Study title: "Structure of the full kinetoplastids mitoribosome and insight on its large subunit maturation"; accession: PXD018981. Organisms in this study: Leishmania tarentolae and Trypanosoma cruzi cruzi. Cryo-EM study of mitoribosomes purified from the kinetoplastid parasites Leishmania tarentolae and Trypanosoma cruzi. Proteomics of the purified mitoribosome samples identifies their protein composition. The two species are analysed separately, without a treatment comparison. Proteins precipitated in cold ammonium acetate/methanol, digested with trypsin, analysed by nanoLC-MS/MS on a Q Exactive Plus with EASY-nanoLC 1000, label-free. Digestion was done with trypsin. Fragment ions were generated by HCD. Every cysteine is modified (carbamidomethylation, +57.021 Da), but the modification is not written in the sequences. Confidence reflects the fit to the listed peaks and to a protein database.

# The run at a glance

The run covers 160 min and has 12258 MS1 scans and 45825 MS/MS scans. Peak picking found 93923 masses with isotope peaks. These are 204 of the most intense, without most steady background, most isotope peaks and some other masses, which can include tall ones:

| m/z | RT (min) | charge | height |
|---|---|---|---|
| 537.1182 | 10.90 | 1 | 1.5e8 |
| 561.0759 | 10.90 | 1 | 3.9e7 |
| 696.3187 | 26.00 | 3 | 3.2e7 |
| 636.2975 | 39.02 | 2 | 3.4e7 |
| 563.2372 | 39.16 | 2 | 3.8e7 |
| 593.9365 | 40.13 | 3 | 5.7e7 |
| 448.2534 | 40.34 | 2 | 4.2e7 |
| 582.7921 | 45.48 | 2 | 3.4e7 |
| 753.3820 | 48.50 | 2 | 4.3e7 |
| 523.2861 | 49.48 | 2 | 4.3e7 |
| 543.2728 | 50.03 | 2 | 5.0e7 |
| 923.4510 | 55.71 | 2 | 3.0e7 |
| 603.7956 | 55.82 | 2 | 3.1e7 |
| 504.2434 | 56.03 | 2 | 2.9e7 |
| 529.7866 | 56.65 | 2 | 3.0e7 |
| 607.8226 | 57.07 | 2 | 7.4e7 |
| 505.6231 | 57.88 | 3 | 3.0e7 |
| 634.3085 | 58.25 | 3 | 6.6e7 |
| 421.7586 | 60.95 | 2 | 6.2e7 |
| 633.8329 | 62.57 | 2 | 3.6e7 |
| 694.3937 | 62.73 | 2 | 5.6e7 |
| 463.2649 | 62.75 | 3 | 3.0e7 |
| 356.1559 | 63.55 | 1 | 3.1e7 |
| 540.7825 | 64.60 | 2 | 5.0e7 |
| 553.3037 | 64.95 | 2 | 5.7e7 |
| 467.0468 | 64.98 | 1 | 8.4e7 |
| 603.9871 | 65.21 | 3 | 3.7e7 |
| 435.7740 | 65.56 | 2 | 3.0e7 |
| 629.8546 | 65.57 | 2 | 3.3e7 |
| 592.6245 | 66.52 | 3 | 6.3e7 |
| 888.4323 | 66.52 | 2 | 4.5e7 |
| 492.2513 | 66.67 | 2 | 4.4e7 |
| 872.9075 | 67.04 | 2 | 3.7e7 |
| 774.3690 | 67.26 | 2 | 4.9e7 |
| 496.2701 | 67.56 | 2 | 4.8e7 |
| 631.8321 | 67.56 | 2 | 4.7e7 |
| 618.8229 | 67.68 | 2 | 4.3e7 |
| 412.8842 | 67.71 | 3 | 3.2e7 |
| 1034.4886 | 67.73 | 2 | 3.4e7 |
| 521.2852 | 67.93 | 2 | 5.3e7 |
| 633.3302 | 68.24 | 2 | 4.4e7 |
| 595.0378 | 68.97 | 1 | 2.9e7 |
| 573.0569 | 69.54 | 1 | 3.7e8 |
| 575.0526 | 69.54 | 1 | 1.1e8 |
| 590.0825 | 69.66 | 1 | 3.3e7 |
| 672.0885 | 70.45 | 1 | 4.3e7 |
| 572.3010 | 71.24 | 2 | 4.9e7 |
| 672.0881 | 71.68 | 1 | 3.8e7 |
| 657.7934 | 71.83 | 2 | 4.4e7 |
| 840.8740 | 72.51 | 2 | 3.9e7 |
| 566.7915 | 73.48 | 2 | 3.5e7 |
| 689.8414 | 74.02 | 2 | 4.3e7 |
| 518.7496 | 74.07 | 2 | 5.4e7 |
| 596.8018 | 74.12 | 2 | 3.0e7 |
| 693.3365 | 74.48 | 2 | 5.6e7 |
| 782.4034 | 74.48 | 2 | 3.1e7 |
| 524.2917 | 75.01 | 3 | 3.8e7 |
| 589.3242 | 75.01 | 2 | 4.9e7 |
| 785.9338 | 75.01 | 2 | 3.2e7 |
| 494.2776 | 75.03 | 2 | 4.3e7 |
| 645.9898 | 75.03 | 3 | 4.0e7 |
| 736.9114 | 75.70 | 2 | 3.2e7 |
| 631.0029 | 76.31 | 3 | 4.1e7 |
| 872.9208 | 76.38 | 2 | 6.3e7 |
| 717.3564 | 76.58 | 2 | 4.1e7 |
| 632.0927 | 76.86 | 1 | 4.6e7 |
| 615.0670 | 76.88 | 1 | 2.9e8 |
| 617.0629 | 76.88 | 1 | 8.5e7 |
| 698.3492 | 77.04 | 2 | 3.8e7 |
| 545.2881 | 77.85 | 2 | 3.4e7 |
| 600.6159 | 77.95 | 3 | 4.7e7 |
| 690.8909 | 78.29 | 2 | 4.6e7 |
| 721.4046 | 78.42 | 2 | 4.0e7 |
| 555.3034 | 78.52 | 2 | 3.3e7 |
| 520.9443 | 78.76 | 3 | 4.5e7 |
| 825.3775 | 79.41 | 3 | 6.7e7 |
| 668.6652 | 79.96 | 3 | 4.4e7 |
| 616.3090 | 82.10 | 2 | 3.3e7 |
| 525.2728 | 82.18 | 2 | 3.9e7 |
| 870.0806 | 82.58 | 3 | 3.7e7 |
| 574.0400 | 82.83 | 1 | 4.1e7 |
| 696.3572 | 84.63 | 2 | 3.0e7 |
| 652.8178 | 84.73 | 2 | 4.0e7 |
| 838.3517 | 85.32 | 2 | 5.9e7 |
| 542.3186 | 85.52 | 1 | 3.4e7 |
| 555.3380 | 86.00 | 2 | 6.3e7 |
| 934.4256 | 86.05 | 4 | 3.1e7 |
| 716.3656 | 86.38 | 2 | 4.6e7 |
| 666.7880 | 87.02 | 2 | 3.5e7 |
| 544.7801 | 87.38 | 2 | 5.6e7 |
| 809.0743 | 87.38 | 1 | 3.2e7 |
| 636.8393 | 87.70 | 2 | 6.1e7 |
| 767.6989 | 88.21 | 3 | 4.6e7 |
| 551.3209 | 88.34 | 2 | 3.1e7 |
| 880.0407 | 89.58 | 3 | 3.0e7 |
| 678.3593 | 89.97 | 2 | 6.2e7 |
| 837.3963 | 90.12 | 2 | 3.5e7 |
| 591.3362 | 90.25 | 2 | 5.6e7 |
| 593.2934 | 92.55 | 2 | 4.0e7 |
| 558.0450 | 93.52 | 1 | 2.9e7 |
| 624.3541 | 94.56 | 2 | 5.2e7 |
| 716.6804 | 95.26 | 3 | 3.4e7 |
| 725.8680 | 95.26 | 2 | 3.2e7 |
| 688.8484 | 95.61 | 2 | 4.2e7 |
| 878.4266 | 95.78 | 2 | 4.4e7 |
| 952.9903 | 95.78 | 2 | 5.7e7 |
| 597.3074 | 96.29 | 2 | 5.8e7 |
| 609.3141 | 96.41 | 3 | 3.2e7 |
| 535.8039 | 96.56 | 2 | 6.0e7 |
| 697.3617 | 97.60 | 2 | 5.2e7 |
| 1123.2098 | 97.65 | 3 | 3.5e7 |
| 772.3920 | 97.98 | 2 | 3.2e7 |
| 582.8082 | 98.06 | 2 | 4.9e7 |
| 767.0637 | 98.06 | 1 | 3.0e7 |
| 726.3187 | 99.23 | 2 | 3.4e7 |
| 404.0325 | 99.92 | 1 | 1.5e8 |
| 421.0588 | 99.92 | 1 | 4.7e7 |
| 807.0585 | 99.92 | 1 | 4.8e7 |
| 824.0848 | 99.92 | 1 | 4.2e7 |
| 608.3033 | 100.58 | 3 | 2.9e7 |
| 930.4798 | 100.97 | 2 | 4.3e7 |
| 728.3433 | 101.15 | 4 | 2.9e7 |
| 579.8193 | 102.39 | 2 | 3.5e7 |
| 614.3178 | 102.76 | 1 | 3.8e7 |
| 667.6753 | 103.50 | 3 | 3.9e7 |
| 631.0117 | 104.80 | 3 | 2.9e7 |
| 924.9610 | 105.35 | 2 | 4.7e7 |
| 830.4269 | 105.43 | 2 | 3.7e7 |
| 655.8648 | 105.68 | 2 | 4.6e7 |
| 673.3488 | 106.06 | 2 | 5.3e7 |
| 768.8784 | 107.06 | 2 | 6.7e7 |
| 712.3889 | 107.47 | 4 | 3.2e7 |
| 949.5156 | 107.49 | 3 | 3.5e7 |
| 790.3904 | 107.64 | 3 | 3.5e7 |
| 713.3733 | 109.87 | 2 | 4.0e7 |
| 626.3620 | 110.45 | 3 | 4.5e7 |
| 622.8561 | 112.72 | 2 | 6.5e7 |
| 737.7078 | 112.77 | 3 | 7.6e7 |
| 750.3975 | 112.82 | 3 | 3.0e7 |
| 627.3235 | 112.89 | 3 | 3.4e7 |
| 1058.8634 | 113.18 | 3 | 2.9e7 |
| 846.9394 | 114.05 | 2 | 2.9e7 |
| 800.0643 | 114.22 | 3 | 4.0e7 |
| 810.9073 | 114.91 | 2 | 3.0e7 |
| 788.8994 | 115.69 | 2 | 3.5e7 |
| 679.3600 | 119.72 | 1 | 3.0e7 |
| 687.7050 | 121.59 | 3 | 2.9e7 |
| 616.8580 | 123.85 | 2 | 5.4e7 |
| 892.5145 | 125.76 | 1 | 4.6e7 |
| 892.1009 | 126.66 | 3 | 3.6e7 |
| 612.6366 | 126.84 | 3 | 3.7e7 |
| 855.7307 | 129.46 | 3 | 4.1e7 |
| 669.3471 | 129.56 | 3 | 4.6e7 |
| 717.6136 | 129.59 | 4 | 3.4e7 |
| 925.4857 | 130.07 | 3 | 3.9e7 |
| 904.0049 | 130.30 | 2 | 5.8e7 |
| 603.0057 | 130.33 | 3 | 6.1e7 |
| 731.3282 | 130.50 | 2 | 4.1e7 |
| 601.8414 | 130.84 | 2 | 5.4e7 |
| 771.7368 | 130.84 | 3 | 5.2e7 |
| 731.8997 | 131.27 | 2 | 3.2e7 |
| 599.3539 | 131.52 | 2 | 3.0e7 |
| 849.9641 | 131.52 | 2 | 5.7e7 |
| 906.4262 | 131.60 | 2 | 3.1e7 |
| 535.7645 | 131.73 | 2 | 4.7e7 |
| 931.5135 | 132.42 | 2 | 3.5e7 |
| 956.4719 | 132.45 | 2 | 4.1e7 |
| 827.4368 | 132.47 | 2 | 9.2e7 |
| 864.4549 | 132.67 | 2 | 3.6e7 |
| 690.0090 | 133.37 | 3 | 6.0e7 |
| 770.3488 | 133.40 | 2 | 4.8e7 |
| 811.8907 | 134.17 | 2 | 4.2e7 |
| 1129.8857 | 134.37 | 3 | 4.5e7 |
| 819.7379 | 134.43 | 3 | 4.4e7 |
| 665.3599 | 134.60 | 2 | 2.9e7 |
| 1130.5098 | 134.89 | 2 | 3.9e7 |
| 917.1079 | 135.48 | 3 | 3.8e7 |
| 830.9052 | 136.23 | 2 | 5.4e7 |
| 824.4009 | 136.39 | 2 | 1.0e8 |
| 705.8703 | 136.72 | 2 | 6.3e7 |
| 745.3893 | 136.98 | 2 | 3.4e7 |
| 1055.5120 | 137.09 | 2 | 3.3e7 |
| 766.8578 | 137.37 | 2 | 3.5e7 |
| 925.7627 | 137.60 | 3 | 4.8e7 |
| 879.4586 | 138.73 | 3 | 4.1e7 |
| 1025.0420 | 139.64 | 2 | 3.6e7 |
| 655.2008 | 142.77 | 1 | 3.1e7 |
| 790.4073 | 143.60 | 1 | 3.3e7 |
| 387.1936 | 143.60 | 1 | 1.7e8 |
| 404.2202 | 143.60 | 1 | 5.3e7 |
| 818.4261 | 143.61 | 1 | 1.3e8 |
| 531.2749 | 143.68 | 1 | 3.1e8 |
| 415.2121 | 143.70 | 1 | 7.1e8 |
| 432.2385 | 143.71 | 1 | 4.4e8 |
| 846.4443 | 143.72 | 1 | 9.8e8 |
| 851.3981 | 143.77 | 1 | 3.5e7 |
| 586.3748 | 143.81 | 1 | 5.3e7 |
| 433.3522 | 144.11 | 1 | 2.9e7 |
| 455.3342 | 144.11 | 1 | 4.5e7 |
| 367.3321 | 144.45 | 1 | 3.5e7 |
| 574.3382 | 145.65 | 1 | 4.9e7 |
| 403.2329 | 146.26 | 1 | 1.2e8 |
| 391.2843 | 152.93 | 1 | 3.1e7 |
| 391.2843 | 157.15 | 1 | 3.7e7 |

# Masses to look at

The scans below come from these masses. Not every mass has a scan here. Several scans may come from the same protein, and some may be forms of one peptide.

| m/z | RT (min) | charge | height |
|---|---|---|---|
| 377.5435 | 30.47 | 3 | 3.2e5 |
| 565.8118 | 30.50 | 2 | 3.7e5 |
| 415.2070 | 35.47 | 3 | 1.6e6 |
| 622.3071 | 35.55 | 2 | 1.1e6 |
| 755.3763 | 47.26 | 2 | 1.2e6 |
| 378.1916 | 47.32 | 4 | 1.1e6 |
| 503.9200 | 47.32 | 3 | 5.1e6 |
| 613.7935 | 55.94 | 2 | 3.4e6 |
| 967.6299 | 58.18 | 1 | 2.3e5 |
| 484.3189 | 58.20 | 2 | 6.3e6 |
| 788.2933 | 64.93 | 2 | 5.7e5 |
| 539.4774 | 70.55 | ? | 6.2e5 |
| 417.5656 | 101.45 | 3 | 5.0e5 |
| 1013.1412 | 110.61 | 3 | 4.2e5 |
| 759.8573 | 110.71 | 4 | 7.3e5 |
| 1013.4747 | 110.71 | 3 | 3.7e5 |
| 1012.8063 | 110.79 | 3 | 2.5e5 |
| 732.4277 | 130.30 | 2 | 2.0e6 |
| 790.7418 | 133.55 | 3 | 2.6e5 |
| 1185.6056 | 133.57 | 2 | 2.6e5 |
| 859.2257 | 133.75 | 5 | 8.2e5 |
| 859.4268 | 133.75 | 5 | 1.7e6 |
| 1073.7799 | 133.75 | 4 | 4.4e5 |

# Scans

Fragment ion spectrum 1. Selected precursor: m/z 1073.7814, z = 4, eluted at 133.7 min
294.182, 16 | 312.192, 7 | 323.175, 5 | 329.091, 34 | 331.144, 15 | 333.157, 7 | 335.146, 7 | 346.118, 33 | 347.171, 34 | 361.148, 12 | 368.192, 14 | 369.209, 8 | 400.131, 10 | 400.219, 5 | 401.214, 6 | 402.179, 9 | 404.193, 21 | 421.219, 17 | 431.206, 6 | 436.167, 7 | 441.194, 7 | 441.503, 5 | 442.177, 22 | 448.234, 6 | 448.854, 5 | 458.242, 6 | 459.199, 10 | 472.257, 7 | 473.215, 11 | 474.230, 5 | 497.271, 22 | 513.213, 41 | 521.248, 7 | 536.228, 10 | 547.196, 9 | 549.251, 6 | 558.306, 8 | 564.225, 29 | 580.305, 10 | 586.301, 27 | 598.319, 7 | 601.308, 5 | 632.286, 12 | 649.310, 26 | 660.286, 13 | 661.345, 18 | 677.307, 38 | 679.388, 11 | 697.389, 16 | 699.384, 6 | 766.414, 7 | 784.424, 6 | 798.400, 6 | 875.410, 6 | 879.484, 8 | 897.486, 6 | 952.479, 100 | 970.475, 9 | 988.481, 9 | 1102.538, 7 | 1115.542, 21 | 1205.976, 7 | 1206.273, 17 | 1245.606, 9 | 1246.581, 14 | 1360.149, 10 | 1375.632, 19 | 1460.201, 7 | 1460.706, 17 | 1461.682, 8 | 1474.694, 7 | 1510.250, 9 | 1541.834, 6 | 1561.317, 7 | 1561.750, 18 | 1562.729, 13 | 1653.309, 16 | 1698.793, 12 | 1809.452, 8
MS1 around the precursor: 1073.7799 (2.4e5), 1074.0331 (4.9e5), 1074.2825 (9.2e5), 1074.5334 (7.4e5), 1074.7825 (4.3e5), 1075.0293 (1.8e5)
First choice: AFQGCLPTIGQTVSLTEVTYGKEIHSVEMYPGHGGVICR
Estimated confidence: confident
From: Ribosomal protein L2, putative (LtaPh_0802700, A0A640KEJ0)
Fragment assignments: y2 = 335.146; y3 = 448.234; y6 = 661.345; y7 = 798.400; y9 = 952.479; y10 = 1115.542; y11 = 1246.581; y12 = 1375.632; y13 = 1474.694; y14(3+) = 521.248; y15 = 1698.793; y24(2+) = 1360.149; y26(2+) = 1460.201; b3 = 347.171; b4 = 404.193; b5 = 564.225; b6 = 677.307; b8 = 875.410; b9 = 988.481; b14 = 1460.706; y3-NH3 = 431.206; b5-NH3 = 547.196; b6-NH3 = 660.286; b9-H2O = 970.475; a5 = 536.228; a6 = 649.310; int(LPT-H2O) = 294.182; int(LPT) = 312.192; int(GCL) = 331.144; int(FQG) = 333.157; int(QGC) = 346.118; int(TIGQ) = 400.219; int(QGCL) = 459.199; int(PTIGQ) = 497.271; int(PTIGQT) = 598.319

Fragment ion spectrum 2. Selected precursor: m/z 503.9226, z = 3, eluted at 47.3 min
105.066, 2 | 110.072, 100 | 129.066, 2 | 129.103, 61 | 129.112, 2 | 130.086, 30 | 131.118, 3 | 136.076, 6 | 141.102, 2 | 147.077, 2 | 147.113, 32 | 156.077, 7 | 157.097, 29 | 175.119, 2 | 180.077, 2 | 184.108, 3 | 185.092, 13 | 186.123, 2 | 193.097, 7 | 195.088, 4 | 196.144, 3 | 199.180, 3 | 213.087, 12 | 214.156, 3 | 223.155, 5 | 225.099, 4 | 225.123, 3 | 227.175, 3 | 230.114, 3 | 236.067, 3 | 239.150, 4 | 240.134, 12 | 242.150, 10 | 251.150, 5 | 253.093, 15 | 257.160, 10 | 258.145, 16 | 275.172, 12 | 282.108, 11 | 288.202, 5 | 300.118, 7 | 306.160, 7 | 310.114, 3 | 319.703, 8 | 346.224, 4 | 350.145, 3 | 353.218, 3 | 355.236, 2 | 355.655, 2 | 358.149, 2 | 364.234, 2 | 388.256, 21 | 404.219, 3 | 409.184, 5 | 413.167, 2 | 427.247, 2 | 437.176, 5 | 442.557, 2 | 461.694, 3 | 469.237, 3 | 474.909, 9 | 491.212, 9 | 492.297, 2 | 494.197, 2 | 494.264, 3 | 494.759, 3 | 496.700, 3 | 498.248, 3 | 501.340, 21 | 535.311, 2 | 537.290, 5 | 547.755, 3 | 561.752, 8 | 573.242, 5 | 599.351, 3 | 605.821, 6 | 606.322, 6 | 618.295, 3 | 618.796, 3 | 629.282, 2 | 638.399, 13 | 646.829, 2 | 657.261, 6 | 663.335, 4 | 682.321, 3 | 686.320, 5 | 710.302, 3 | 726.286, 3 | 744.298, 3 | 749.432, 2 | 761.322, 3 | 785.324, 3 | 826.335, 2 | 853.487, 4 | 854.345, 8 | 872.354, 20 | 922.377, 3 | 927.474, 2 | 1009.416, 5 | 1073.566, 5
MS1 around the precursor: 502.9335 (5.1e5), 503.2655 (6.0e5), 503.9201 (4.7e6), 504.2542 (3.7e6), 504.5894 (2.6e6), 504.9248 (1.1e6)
First choice: SPDHGYSQHILQK
Estimated confidence: fairly confident
From: Ribosomal protein L2, putative (LtaPh_0802700, A0A640KEJ0)
Fragment assignments: y1 = 147.113; y2 = 275.172; y3 = 388.256; y4 = 501.340; y5 = 638.399; y5(2+) = 319.703; y7 = 853.487; y7(2+) = 427.247; y9 = 1073.566; y9(2+) = 537.290; y10(2+) = 605.821; y10(3+) = 404.219; y11(2+) = 663.335; y11(3+) = 442.557; y12(3+) = 474.909; b2 = 185.092; b3 = 300.118; b4 = 437.176; b5 = 494.197; b6 = 657.261; b7 = 744.298; b8 = 872.354; b9 = 1009.416; b10(2+) = 561.752; b11(2+) = 618.295; b12(2+) = 682.321; y1-H2O = 129.103; y1-NH3 = 130.086; y2-H2O = 257.160; y2-NH3 = 258.145; y6-NH3 = 749.432; b3-H2O = 282.108; b7-H2O = 726.286; b8-H2O = 854.345; b9-NH3(2+) = 496.700; a2 = 157.097; a4 = 409.184; parent-NH3(3+) = 498.248; int(HG) = 195.088; int(IL-CO) = 199.180; int(PD) = 213.087; int(LQ-CO) = 214.156; int(HI-CO) = 223.155; int(DH-CO) = 225.099; int(IL) = 227.175; int(LQ) = 242.150; int(HI) = 251.150; int(DH) = 253.093; int(DHG) = 310.114; int(PDH) = 350.145; int(ILQ) = 355.236; int(HGY) = 358.149; int(HIL) = 364.234; int(QHIL) = 492.297; imm H = 110.072; imm Y = 136.076; y10(2+) isotope = 606.322; b11(2+) isotope = 618.796

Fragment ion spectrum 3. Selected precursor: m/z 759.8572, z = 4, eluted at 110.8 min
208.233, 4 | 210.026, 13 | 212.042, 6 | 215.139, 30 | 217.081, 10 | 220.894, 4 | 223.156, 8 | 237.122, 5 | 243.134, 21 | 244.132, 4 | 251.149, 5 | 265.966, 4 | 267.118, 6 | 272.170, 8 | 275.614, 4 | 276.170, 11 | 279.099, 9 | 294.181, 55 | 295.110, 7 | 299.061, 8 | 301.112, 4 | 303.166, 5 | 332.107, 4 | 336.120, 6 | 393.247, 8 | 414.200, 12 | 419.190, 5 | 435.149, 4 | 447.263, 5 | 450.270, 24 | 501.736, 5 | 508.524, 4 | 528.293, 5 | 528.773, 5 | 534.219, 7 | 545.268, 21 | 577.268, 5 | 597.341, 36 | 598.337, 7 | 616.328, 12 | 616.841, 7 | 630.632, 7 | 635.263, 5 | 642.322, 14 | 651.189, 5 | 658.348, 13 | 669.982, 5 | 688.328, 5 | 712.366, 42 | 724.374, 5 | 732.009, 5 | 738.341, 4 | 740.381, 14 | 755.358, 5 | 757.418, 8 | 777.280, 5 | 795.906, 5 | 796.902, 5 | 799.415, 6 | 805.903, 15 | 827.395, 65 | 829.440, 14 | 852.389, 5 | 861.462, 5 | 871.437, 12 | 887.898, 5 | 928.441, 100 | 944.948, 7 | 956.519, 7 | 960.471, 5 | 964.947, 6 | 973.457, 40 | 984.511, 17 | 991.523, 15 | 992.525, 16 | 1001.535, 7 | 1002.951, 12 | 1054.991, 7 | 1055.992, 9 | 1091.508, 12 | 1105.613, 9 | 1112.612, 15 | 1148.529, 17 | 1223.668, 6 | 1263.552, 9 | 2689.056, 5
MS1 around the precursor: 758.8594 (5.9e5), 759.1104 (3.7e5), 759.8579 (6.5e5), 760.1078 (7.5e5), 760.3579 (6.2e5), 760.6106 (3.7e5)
First choice: LEAGRDTQLKHTEMYDGYTDDFGVFK
Estimated confidence: confident
From: Ribosomal protein L2, putative (LtaPh_0802700, A0A640KEJ0)
Fragment assignments: y2 = 294.181; y3 = 393.247; y4 = 450.270; y5 = 597.341; y6 = 712.366; y7 = 827.395; y7(2+) = 414.200; y8 = 928.441; y9 = 1091.508; y10 = 1148.529; y11 = 1263.552; b2 = 243.134; b6 = 642.322; b9 = 984.511; b10 = 1112.612; b13(2+) = 740.381; b14(2+) = 805.903; b16(2+) = 944.948; b17(2+) = 973.457; b18(2+) = 1054.991; y2-H2O = 276.170; b11-H2O(2+) = 616.328; b14-H2O(2+) = 796.902; b17-NH3(2+) = 964.947; a2 = 215.139; a9 = 956.519; parent-H2O(4+) = 755.358; int(DT) = 217.081; int(MY-CO) = 267.118; int(YD) = 279.099; int(MY) = 295.110; int(TDD) = 332.107; int(YDG) = 336.120; int(DFGV) = 419.190; int(DDFG) = 435.149

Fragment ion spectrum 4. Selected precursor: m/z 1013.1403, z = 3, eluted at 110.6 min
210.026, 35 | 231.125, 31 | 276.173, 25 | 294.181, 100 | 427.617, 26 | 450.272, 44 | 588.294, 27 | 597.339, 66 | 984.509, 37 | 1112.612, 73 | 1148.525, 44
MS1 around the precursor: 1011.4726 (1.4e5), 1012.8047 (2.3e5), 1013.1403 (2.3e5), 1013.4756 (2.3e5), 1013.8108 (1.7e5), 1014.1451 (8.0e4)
First choice: LEAGRDTQLKHTEMYDGYTDDFGVFK picked at isotope +1
Estimated confidence: tentative
From: Ribosomal protein L2, putative (LtaPh_0802700, A0A640KEJ0), if the peptide is right
Fragment assignments: y2 = 294.181; y4 = 450.272; y5 = 597.339; y10 = 1148.525; b9 = 984.509; b10 = 1112.612; y2-H2O = 276.173

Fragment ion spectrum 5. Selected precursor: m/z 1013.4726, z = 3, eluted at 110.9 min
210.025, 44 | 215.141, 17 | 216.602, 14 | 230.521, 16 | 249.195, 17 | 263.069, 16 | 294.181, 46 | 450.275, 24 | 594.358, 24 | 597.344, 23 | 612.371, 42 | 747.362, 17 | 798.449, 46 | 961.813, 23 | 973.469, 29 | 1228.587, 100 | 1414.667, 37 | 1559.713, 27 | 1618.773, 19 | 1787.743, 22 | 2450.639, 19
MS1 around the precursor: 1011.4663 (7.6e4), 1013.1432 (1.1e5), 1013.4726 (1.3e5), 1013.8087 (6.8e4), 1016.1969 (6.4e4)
First choice: LEAGRDTQLKHTEMYDGYTDDFGVFK picked at isotope +2
Estimated confidence: tentative
From: Ribosomal protein L2, putative (LtaPh_0802700, A0A640KEJ0), if the peptide is right
Fragment assignments: y2 = 294.181; y4 = 450.275; y5 = 597.344; y15 = 1787.743; b17(2+) = 973.469; a2 = 215.141

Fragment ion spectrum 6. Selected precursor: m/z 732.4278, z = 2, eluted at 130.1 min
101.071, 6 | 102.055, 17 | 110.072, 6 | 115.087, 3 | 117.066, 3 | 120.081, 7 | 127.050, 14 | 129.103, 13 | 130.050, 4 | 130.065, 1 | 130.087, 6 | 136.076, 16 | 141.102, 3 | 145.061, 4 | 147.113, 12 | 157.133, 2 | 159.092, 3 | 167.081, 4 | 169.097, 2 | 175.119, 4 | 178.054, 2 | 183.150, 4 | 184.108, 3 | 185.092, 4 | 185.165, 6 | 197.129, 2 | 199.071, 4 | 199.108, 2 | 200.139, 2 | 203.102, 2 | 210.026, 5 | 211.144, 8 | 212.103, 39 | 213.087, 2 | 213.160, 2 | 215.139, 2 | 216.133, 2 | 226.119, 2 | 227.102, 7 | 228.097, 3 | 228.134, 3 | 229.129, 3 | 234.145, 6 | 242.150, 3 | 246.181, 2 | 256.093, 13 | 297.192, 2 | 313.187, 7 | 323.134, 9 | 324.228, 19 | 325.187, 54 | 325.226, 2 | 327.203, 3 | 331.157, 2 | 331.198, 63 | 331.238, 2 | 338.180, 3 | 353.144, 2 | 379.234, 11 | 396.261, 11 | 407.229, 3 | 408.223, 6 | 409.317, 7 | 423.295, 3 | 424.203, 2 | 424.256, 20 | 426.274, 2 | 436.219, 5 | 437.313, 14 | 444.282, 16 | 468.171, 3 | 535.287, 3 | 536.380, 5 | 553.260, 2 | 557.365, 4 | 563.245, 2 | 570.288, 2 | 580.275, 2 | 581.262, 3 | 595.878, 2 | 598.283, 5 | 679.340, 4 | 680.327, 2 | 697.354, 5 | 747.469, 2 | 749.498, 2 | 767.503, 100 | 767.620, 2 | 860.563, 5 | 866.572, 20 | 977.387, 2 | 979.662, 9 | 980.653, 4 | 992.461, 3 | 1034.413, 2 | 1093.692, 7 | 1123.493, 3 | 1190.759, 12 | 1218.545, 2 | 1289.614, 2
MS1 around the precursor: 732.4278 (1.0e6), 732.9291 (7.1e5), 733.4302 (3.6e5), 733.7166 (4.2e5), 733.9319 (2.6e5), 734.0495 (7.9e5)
First choice: GSEPNLVPLLLPSK
Estimated confidence: confident
From: Ribosomal protein L2, putative (LtaPh_0802700, A0A640KEJ0)
Fragment assignments: y1 = 147.113; y2 = 234.145; y3 = 331.198; y4 = 444.282; y5 = 557.365; y7 = 767.503; y8 = 866.572; y9 = 979.662; y10 = 1093.692; y11 = 1190.759; y11(2+) = 595.878; b2 = 145.061; b6 = 598.283; b7 = 697.354; y1-H2O = 129.103; y1-NH3 = 130.087; y2-H2O = 216.133; y3-H2O = 313.187; y4-H2O = 426.274; y7-H2O = 749.498; b2-H2O = 127.050; b3-H2O = 256.093; b4-H2O = 353.144; b5-NH3 = 468.171; b6-H2O = 580.275; b6-NH3 = 581.262; b7-H2O = 679.340; b7-NH3 = 680.327; a2 = 117.066; a6 = 570.288; int(PS-H2O) = 167.081; int(PL-CO) = 183.150; int(PN-CO) = 184.108; int(PS) = 185.092; int(LV-CO) = 185.165; int(VP) = 197.129; int(EP-CO) = 199.108; int(NL-CO) = 200.139; int(PL) = 211.144; int(PN) = 212.103; int(LV) = 213.160; int(EP) = 227.102; int(NL) = 228.134; int(PLL) = 324.228; int(PNL) = 325.187; int(NLV) = 327.203; int(LVPL) = 423.295; int(PNLV) = 424.256; int(PLLL) = 437.313; imm E = 102.055

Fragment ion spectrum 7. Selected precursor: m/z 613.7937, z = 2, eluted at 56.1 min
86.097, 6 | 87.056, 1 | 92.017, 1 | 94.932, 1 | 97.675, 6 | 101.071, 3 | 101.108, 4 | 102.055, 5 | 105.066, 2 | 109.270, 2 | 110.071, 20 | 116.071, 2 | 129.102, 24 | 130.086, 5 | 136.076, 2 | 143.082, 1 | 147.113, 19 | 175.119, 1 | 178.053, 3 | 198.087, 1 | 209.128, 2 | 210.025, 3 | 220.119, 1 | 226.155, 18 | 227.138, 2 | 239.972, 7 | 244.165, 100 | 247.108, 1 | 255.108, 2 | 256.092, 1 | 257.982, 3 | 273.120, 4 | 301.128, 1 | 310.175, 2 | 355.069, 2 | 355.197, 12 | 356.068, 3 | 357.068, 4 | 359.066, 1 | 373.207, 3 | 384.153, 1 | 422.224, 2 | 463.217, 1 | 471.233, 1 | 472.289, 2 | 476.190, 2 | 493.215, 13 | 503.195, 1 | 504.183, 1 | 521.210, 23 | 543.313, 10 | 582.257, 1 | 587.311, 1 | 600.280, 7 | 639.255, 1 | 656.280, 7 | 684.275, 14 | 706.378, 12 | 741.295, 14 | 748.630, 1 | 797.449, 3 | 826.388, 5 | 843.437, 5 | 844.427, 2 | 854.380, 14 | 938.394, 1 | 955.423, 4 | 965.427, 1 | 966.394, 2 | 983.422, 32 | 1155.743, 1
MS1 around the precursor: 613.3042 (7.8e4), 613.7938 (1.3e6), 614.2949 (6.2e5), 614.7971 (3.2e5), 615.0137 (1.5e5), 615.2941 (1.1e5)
First choice: [Gln->pyro-Glu]-QGSQHYGLEPK
Estimated confidence: confident
From: Ribosomal protein L2, putative (LtaPh_0802700, A0A640KEJ0)
Fragment assignments: y1 = 147.113; y2 = 244.165; y3 = 373.207; y5 = 543.313; y6 = 706.378; y7 = 843.437; y7(2+) = 422.224; b3 = 256.092; b4 = 384.153; b5 = 521.210; b6 = 684.275; b7 = 741.295; b8 = 854.380; b9 = 983.422; y1-H2O = 129.102; y1-NH3 = 130.086; y2-H2O = 226.155; y2-NH3 = 227.138; y3-H2O = 355.197; b5-H2O = 503.195; b5-NH3 = 504.183; b9-NH3 = 966.394; a5 = 493.215; a6 = 656.280; a8 = 826.388; a9 = 955.423; int(GSQ-H2O) = 255.108; int(GSQ) = 273.120; int(HY) = 301.128; int(YGLE) = 463.217; int(HYGL) = 471.233; imm L/I = 86.097; imm Q = 101.071; imm K = 101.108; imm E = 102.055; imm H = 110.071; imm Y = 136.076

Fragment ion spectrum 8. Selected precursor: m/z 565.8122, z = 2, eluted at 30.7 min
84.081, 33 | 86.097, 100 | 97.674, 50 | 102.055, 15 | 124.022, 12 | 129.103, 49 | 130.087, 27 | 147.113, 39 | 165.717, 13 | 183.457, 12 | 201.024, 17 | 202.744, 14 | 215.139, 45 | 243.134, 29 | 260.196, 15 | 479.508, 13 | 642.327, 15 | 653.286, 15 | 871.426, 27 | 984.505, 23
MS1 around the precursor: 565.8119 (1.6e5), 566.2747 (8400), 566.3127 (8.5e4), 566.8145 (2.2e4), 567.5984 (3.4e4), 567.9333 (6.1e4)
Compared with scan 3, this peptide measures about 1905.79 Da lighter. Shared peaks include scan 3's b2, b6 and b9.
First choice: LEAGRDTQLK
Estimated confidence: fairly confident
From: Ribosomal protein L2, putative (LtaPh_0802700, A0A640KEJ0)
Fragment assignments: y1 = 147.113; y2 = 260.196; b2 = 243.134; b6 = 642.327; b8 = 871.426; b9 = 984.505; y1-H2O = 129.103; y1-NH3 = 130.087; a2 = 215.139; imm K-NH3 = 84.081; imm L/I = 86.097; imm E = 102.055

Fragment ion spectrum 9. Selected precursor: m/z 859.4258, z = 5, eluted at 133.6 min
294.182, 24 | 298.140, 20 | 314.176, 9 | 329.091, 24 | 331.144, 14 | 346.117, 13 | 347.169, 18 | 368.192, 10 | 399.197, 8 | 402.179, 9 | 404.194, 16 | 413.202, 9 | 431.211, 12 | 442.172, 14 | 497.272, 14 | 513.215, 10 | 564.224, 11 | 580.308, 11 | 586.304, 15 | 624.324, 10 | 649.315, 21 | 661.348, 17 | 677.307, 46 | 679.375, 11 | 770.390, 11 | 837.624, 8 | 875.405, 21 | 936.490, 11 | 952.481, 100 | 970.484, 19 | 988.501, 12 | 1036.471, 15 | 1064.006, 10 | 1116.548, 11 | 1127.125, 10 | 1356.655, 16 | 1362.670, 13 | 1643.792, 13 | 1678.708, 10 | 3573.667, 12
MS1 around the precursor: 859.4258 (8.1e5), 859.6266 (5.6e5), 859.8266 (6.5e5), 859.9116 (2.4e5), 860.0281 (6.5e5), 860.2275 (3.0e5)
First choice: AFQGCLPTIGQTVSLTEVTYGKEIHSVEMYPGHGGVICR picked at isotope +1
Estimated confidence: tentative
From: Ribosomal protein L2, putative (LtaPh_0802700, A0A640KEJ0), if the peptide is right
Fragment assignments: y6 = 661.348; y9 = 952.481; b3 = 347.169; b4 = 404.194; b5 = 564.224; b6 = 677.307; b8 = 875.405; b9 = 988.501; y3-NH3 = 431.211; y30-H2O(2+) = 1643.792; b9-H2O = 970.484; b13-NH3 = 1356.655; a6 = 649.315; int(GCL) = 331.144; int(QGC) = 346.117; int(PTIGQ) = 497.272

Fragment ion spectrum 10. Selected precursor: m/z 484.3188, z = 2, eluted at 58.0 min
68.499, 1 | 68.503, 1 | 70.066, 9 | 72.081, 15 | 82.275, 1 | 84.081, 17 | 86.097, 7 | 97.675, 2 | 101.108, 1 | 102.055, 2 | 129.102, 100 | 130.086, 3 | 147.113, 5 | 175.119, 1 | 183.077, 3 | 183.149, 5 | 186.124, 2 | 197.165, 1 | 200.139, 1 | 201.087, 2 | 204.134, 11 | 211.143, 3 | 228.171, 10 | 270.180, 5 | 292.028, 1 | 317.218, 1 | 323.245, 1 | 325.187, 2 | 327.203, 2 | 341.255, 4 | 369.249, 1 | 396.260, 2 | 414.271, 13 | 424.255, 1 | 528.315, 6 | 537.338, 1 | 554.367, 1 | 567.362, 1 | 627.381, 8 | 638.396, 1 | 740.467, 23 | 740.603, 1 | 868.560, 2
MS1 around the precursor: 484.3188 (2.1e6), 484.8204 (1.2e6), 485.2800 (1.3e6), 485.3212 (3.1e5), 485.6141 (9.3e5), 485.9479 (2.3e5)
First choice: VKLVNPIGK
Estimated confidence: confident
From: Ribosomal protein L2, putative (LtaPh_0802700, A0A640KEJ0)
Fragment assignments: y1 = 147.113; y2 = 204.134; y3 = 317.218; y4 = 414.271; y5 = 528.315; y6 = 627.381; y7 = 740.467; y8 = 868.560; b2 = 228.171; b3 = 341.255; b5 = 554.367; y1-H2O = 129.102; y1-NH3 = 130.086; y2-H2O = 186.124; y4-H2O = 396.260; b2-NH3 = 211.143; b3-H2O = 323.245; b5-NH3 = 537.338; int(NPI) = 325.187; int(LVN) = 327.203; int(LVNP) = 424.255; imm P = 70.066; imm V = 72.081; imm K-NH3 = 84.081; imm L/I = 86.097; imm K = 101.108

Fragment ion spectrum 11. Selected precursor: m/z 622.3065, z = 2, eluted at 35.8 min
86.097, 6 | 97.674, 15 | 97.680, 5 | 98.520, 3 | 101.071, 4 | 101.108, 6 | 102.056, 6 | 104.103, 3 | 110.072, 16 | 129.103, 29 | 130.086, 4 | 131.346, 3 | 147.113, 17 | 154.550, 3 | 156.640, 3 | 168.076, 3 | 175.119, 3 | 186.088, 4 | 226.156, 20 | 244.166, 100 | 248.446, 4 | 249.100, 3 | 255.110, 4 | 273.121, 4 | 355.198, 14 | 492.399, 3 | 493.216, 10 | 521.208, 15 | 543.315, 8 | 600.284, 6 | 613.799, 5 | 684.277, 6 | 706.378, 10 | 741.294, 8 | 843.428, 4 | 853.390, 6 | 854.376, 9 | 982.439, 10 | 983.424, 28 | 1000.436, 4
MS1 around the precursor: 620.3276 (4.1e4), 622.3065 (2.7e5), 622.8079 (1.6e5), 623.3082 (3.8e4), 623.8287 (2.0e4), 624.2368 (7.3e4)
Against scan 7, this peptide measures about 17.03 Da heavier. Shared peaks include that scan's y1, y2, y5 and y6. Shifted by that mass: scan 7's b3 to 273.121.
First choice: QGSQHYGLEPK
Estimated confidence: confident
From: Ribosomal protein L2, putative (LtaPh_0802700, A0A640KEJ0)
Fragment assignments: y1 = 147.113; y2 = 244.166; y5 = 543.315; y6 = 706.378; b2 = 186.088; b3 = 273.121; y1-H2O = 129.103; y1-NH3 = 130.086; y2-H2O = 226.156; y3-H2O = 355.198; b2-H2O = 168.076; b3-H2O = 255.110; b5-NH3 = 521.208; b6-NH3 = 684.277; b7-NH3 = 741.294; b8-H2O = 853.390; b8-NH3 = 854.376; b9-H2O = 982.439; b9-NH3 = 983.424; a1 = 101.071; parent-NH3(2+) = 613.799; imm L/I = 86.097; imm K = 101.108; imm E = 102.056; imm H = 110.072

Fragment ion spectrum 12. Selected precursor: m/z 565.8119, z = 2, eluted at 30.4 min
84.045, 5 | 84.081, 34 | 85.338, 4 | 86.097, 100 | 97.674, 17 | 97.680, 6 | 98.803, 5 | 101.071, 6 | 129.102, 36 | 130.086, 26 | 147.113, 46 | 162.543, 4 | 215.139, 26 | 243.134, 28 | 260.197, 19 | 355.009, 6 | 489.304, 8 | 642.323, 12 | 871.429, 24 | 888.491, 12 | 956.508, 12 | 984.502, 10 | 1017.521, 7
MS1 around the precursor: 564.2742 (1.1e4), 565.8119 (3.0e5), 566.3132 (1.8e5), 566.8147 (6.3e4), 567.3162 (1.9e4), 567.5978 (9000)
Same precursor as scan 8 and at about the same time. Shared peaks include that scan's b2, b6, b8, y1 and y2.
First choice: LEAGRDTQLK
Estimated confidence: confident
From: Ribosomal protein L2, putative (LtaPh_0802700, A0A640KEJ0)
Fragment assignments: y1 = 147.113; y2 = 260.197; y4 = 489.304; y8 = 888.491; b2 = 243.134; b6 = 642.323; b8 = 871.429; y1-H2O = 129.102; y1-NH3 = 130.086; a2 = 215.139; imm E-H2O = 84.045; imm K-NH3 = 84.081; imm L/I = 86.097; imm Q = 101.071

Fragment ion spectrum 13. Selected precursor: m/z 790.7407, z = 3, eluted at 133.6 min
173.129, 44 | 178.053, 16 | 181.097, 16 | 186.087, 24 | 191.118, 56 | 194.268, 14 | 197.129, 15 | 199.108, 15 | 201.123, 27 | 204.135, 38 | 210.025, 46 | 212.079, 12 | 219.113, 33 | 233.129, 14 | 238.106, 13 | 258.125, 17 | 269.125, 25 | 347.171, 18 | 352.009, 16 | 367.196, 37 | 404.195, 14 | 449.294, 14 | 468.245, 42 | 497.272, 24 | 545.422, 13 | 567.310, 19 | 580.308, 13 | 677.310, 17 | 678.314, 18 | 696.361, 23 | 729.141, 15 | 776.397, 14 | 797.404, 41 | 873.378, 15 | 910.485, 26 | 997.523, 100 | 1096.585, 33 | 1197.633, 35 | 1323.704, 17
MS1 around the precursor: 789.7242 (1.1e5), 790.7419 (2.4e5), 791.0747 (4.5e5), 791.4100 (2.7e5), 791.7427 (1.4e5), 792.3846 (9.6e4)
Relative to scan 1, the neutral mass is about 1921.90 Da lighter. Shared peaks include scan 1's b3, b4 and b6.
First choice: AFQGCLPTIGQTVSLTEVTYGK
Estimated confidence: confident
From: Ribosomal protein L2, putative (LtaPh_0802700, A0A640KEJ0)
Fragment assignments: y2 = 204.135; y3 = 367.196; y4 = 468.245; y5 = 567.310; y6 = 696.361; y7 = 797.404; y8 = 910.485; y9 = 997.523; y10 = 1096.585; y11 = 1197.633; b2 = 219.113; b3 = 347.171; b4 = 404.195; b6 = 677.310; a2 = 191.118; int(TV-CO) = 173.129; int(PT-H2O) = 181.097; int(QG) = 186.087; int(PT) = 199.108; int(TV) = 201.123; int(PTIGQ) = 497.272

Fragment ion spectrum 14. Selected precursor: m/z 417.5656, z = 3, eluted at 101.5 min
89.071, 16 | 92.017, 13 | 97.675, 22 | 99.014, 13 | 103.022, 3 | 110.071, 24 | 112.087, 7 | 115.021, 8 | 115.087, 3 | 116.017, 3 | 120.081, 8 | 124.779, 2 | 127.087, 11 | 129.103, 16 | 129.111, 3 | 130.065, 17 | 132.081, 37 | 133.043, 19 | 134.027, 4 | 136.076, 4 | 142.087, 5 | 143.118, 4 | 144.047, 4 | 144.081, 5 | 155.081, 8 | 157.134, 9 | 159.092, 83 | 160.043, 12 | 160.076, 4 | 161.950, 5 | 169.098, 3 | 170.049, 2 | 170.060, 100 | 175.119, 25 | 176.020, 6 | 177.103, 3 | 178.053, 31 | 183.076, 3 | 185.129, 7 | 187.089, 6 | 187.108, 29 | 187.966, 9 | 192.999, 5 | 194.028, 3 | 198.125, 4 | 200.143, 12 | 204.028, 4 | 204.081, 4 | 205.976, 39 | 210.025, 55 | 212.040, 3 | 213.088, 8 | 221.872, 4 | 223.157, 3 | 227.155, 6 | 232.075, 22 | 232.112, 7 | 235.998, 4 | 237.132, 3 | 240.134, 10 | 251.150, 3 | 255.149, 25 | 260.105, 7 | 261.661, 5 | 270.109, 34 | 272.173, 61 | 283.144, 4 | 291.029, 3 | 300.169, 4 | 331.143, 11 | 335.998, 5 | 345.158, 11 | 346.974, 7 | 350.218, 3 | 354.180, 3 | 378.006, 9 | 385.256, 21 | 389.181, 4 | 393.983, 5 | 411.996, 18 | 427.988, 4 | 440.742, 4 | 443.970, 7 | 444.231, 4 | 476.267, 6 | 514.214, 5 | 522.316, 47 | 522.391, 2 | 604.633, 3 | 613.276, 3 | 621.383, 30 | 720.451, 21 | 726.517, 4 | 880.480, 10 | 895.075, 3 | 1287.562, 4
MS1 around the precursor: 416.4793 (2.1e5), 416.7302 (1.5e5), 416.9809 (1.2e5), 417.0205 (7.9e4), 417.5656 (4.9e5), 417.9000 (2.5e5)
First choice: WLACVVHIPR
Estimated confidence: confident
From: Ribosomal protein L2, putative (LtaPh_0802700, A0A640KEJ0)
Fragment assignments: y1 = 175.119; y2 = 272.173; y3 = 385.256; y4 = 522.316; y4(2+) = 261.661; y5 = 621.383; y6 = 720.451; y7 = 880.480; y7(2+) = 440.742; y8(2+) = 476.267; b2 = 300.169; y2-NH3 = 255.149; int(ACV) = 331.143; int(LAC) = 345.158; int(VHI) = 350.218; imm H = 110.071; imm R-NH3 = 112.087; imm C(cam) = 133.043; imm W = 159.092

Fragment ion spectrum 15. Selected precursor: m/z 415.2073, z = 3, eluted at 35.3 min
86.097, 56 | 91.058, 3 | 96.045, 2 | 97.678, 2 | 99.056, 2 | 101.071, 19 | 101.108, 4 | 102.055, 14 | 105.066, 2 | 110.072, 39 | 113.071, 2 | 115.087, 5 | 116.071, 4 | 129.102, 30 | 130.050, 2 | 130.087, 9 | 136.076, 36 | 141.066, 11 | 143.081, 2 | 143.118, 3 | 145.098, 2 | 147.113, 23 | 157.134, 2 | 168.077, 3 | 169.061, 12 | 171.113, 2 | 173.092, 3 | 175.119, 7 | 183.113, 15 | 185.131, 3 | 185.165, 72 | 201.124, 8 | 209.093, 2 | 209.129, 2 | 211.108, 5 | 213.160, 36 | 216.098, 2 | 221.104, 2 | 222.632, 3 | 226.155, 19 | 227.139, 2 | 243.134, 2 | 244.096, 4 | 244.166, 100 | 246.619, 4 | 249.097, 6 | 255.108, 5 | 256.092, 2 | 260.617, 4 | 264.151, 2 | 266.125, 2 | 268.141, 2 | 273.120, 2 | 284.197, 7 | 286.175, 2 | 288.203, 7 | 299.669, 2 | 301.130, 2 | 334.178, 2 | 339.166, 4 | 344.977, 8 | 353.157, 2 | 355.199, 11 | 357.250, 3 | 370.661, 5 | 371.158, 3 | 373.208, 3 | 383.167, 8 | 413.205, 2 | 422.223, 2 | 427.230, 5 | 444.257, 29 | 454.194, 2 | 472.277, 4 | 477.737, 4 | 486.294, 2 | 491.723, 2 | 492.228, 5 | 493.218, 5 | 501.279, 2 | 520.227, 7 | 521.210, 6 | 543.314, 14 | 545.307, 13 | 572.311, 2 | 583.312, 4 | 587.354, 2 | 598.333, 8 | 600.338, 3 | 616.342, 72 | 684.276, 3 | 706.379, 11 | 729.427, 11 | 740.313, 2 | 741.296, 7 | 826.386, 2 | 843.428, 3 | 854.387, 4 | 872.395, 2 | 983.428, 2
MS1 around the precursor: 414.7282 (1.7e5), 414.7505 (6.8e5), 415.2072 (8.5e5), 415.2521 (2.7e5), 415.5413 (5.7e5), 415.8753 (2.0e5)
The same neutral mass as scan 11, at another charge and at about the same time. Recurring here: scan 11's b3, y1, y2, y5 and y6.
First choice: QGSQHYGLEPK
Estimated confidence: confident
From: Ribosomal protein L2, putative (LtaPh_0802700, A0A640KEJ0)
Fragment assignments: y1 = 147.113; y2 = 244.166; y3 = 373.208; y4 = 486.294; y5 = 543.314; y6 = 706.379; y7 = 843.428; y7(2+) = 422.223; b3 = 273.120; y1-H2O = 129.102; y1-NH3 = 130.087; y2-H2O = 226.155; y2-NH3 = 227.139; y3-H2O = 355.199; y8-NH3(2+) = 477.737; b2-H2O = 168.077; b2-NH3 = 169.061; b3-H2O = 255.108; b3-NH3 = 256.092; b4-H2O = 383.167; b5-H2O = 520.227; b5-NH3 = 521.210; b5-H2O(2+) = 260.617; b6-NH3 = 684.276; b7-H2O = 740.313; b7-NH3 = 741.296; b7-H2O(2+) = 370.661; b8-NH3 = 854.387; b9-NH3 = 983.428; b9-H2O(2+) = 491.723; a1 = 101.071; int(GL-CO) = 143.118; int(GL) = 171.113; int(SQ) = 216.098; int(LE) = 243.134; int(QH) = 266.125; int(HY) = 301.130; int(YGL) = 334.178; int(SQH) = 353.157; imm L/I = 86.097; imm K = 101.108; imm E = 102.055; imm H = 110.072; imm Y = 136.076

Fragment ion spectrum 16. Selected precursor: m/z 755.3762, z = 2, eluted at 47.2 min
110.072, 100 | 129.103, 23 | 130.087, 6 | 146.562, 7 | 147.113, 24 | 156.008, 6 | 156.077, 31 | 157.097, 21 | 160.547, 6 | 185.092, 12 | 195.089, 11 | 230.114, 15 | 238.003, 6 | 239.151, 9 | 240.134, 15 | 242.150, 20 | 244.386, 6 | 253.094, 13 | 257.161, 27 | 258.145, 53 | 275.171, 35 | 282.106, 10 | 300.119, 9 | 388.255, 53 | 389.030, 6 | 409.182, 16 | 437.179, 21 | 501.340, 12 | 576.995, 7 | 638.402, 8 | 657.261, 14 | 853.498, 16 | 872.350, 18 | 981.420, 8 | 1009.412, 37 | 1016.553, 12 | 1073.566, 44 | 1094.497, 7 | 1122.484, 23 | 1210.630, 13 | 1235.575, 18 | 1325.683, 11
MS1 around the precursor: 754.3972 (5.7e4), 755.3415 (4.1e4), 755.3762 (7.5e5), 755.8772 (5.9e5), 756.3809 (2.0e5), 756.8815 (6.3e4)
The same neutral mass as scan 2, at another charge and at about the same time. Recurring here: scan 2's b9, y1, y2, y3, y4, y5, y7 and y9.
First choice: SPDHGYSQHILQK
Estimated confidence: confident
From: Ribosomal protein L2, putative (LtaPh_0802700, A0A640KEJ0)
Fragment assignments: y1 = 147.113; y2 = 275.171; y3 = 388.255; y4 = 501.340; y5 = 638.402; y7 = 853.498; y8 = 1016.553; y9 = 1073.566; y10 = 1210.630; b2 = 185.092; b3 = 300.119; b4 = 437.179; b6 = 657.261; b8 = 872.350; b9 = 1009.412; b10 = 1122.484; b11 = 1235.575; y1-H2O = 129.103; y1-NH3 = 130.087; y2-H2O = 257.161; y2-NH3 = 258.145; b3-H2O = 282.106; a2 = 157.097; a4 = 409.182; a9 = 981.420; a10 = 1094.497; int(HG) = 195.089; int(LQ) = 242.150; int(DH) = 253.094; imm H = 110.072

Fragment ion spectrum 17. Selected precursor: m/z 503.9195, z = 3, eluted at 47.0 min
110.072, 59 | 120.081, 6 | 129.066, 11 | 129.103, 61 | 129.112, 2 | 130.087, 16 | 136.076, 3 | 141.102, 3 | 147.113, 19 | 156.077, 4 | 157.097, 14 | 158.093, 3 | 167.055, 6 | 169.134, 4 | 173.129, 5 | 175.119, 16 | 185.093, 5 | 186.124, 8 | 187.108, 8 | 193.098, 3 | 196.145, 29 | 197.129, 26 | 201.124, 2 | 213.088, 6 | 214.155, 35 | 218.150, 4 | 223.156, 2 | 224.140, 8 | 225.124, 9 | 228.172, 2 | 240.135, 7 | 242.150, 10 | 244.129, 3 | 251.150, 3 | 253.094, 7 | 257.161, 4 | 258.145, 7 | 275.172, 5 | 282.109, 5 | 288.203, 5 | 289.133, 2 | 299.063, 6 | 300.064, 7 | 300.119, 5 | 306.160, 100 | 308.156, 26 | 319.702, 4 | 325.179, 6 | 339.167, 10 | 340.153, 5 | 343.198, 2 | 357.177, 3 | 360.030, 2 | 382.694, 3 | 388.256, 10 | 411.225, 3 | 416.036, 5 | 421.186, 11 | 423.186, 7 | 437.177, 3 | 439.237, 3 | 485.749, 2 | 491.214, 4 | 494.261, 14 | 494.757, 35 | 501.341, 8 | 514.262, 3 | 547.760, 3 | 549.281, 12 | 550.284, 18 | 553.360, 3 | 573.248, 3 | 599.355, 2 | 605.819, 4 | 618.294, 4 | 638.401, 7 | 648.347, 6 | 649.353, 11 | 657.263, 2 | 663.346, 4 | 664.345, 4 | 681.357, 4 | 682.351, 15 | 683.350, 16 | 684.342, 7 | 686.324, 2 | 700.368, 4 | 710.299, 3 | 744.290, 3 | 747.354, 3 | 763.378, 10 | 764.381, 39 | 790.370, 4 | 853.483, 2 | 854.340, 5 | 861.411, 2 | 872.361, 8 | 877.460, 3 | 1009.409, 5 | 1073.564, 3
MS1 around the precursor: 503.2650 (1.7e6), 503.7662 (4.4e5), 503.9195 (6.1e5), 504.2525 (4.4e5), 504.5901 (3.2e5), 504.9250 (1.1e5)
The same neutral mass as scan 16, at another charge and at about the same time. The peaks in common include that scan's b9, y1, y2, y3, y4, y5, y7 and y9.
First choice: SPDHGYSQHILQK
Estimated confidence: confident
From: Ribosomal protein L2, putative (LtaPh_0802700, A0A640KEJ0)
Fragment assignments: y1 = 147.113; y2 = 275.172; y3 = 388.256; y4 = 501.341; y5 = 638.401; y5(2+) = 319.702; y7 = 853.483; y9 = 1073.564; y10(2+) = 605.819; b2 = 185.093; b3 = 300.119; b4 = 437.177; b6 = 657.263; b7 = 744.290; b8 = 872.361; b9 = 1009.409; b11(2+) = 618.294; y1-H2O = 129.103; y1-NH3 = 130.087; y2-H2O = 257.161; y2-NH3 = 258.145; b3-H2O = 282.109; b8-H2O = 854.340; a2 = 157.097; imm H = 110.072; imm Y = 136.076
Likely also present: QIDVKDMR, 2+, precursor 502.76. Ions: y1 = 175.119; b2 = 242.150; y2 = 306.160; b3 = 357.177; y3 = 421.186; y4 = 549.281; y5 = 648.347; y6 = 763.378

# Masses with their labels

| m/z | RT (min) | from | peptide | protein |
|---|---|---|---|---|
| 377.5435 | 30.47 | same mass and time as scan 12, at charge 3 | LEAGRDTQLK | Ribosomal protein L2, putative (A0A640KEJ0) |
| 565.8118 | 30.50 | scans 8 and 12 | LEAGRDTQLK | Ribosomal protein L2, putative (A0A640KEJ0) |
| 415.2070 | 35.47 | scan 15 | QGSQHYGLEPK | Ribosomal protein L2, putative (A0A640KEJ0) |
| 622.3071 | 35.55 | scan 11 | QGSQHYGLEPK | Ribosomal protein L2, putative (A0A640KEJ0) |
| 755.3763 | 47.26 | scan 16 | SPDHGYSQHILQK | Ribosomal protein L2, putative (A0A640KEJ0) |
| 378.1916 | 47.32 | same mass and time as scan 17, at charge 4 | SPDHGYSQHILQK | Ribosomal protein L2, putative (A0A640KEJ0) |
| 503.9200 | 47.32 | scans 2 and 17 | SPDHGYSQHILQK | Ribosomal protein L2, putative (A0A640KEJ0) |
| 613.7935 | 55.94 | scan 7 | [Gln->pyro-Glu]-QGSQHYGLEPK | Ribosomal protein L2, putative (A0A640KEJ0) |
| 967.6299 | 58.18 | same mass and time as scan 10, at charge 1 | VKLVNPIGK | Ribosomal protein L2, putative (A0A640KEJ0) |
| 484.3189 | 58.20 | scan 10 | VKLVNPIGK | Ribosomal protein L2, putative (A0A640KEJ0) |
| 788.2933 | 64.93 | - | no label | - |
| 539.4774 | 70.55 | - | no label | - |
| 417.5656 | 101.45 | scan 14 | WLACVVHIPR | Ribosomal protein L2, putative (A0A640KEJ0) |
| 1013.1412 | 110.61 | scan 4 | LEAGRDTQLKHTEMYDGYTDDFGVFK picked at isotope +1 (uncertain) | Ribosomal protein L2, putative (A0A640KEJ0), if the peptide is right |
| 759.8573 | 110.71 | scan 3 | LEAGRDTQLKHTEMYDGYTDDFGVFK | Ribosomal protein L2, putative (A0A640KEJ0) |
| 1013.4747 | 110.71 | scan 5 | LEAGRDTQLKHTEMYDGYTDDFGVFK picked at isotope +2 (uncertain) | Ribosomal protein L2, putative (A0A640KEJ0), if the peptide is right |
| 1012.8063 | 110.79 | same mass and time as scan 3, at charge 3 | LEAGRDTQLKHTEMYDGYTDDFGVFK | Ribosomal protein L2, putative (A0A640KEJ0) |
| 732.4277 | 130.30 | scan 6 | GSEPNLVPLLLPSK | Ribosomal protein L2, putative (A0A640KEJ0) |
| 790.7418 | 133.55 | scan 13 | AFQGCLPTIGQTVSLTEVTYGK | Ribosomal protein L2, putative (A0A640KEJ0) |
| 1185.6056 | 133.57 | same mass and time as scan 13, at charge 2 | AFQGCLPTIGQTVSLTEVTYGK | Ribosomal protein L2, putative (A0A640KEJ0) |
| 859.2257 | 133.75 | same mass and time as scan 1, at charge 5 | AFQGCLPTIGQTVSLTEVTYGKEIHSVEMYPGHGGVICR | Ribosomal protein L2, putative (A0A640KEJ0) |
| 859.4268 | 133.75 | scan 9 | AFQGCLPTIGQTVSLTEVTYGKEIHSVEMYPGHGGVICR picked at isotope +1 (uncertain) | Ribosomal protein L2, putative (A0A640KEJ0), if the peptide is right |
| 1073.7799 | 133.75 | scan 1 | AFQGCLPTIGQTVSLTEVTYGKEIHSVEMYPGHGGVICR | Ribosomal protein L2, putative (A0A640KEJ0) |

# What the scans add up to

- Scans 1, 2, 3, 6, 7, 8, 10, 11, 12, 13, 14, 15, 16 and 17: 9 peptides of Ribosomal protein L2, putative (LtaPh_0802700, A0A640KEJ0). These scans cover residues 61-106, 120-132, 205-214, 247-285 and 296-309 of its 427 residues. Scans 4, 5 and 9 may belong here too.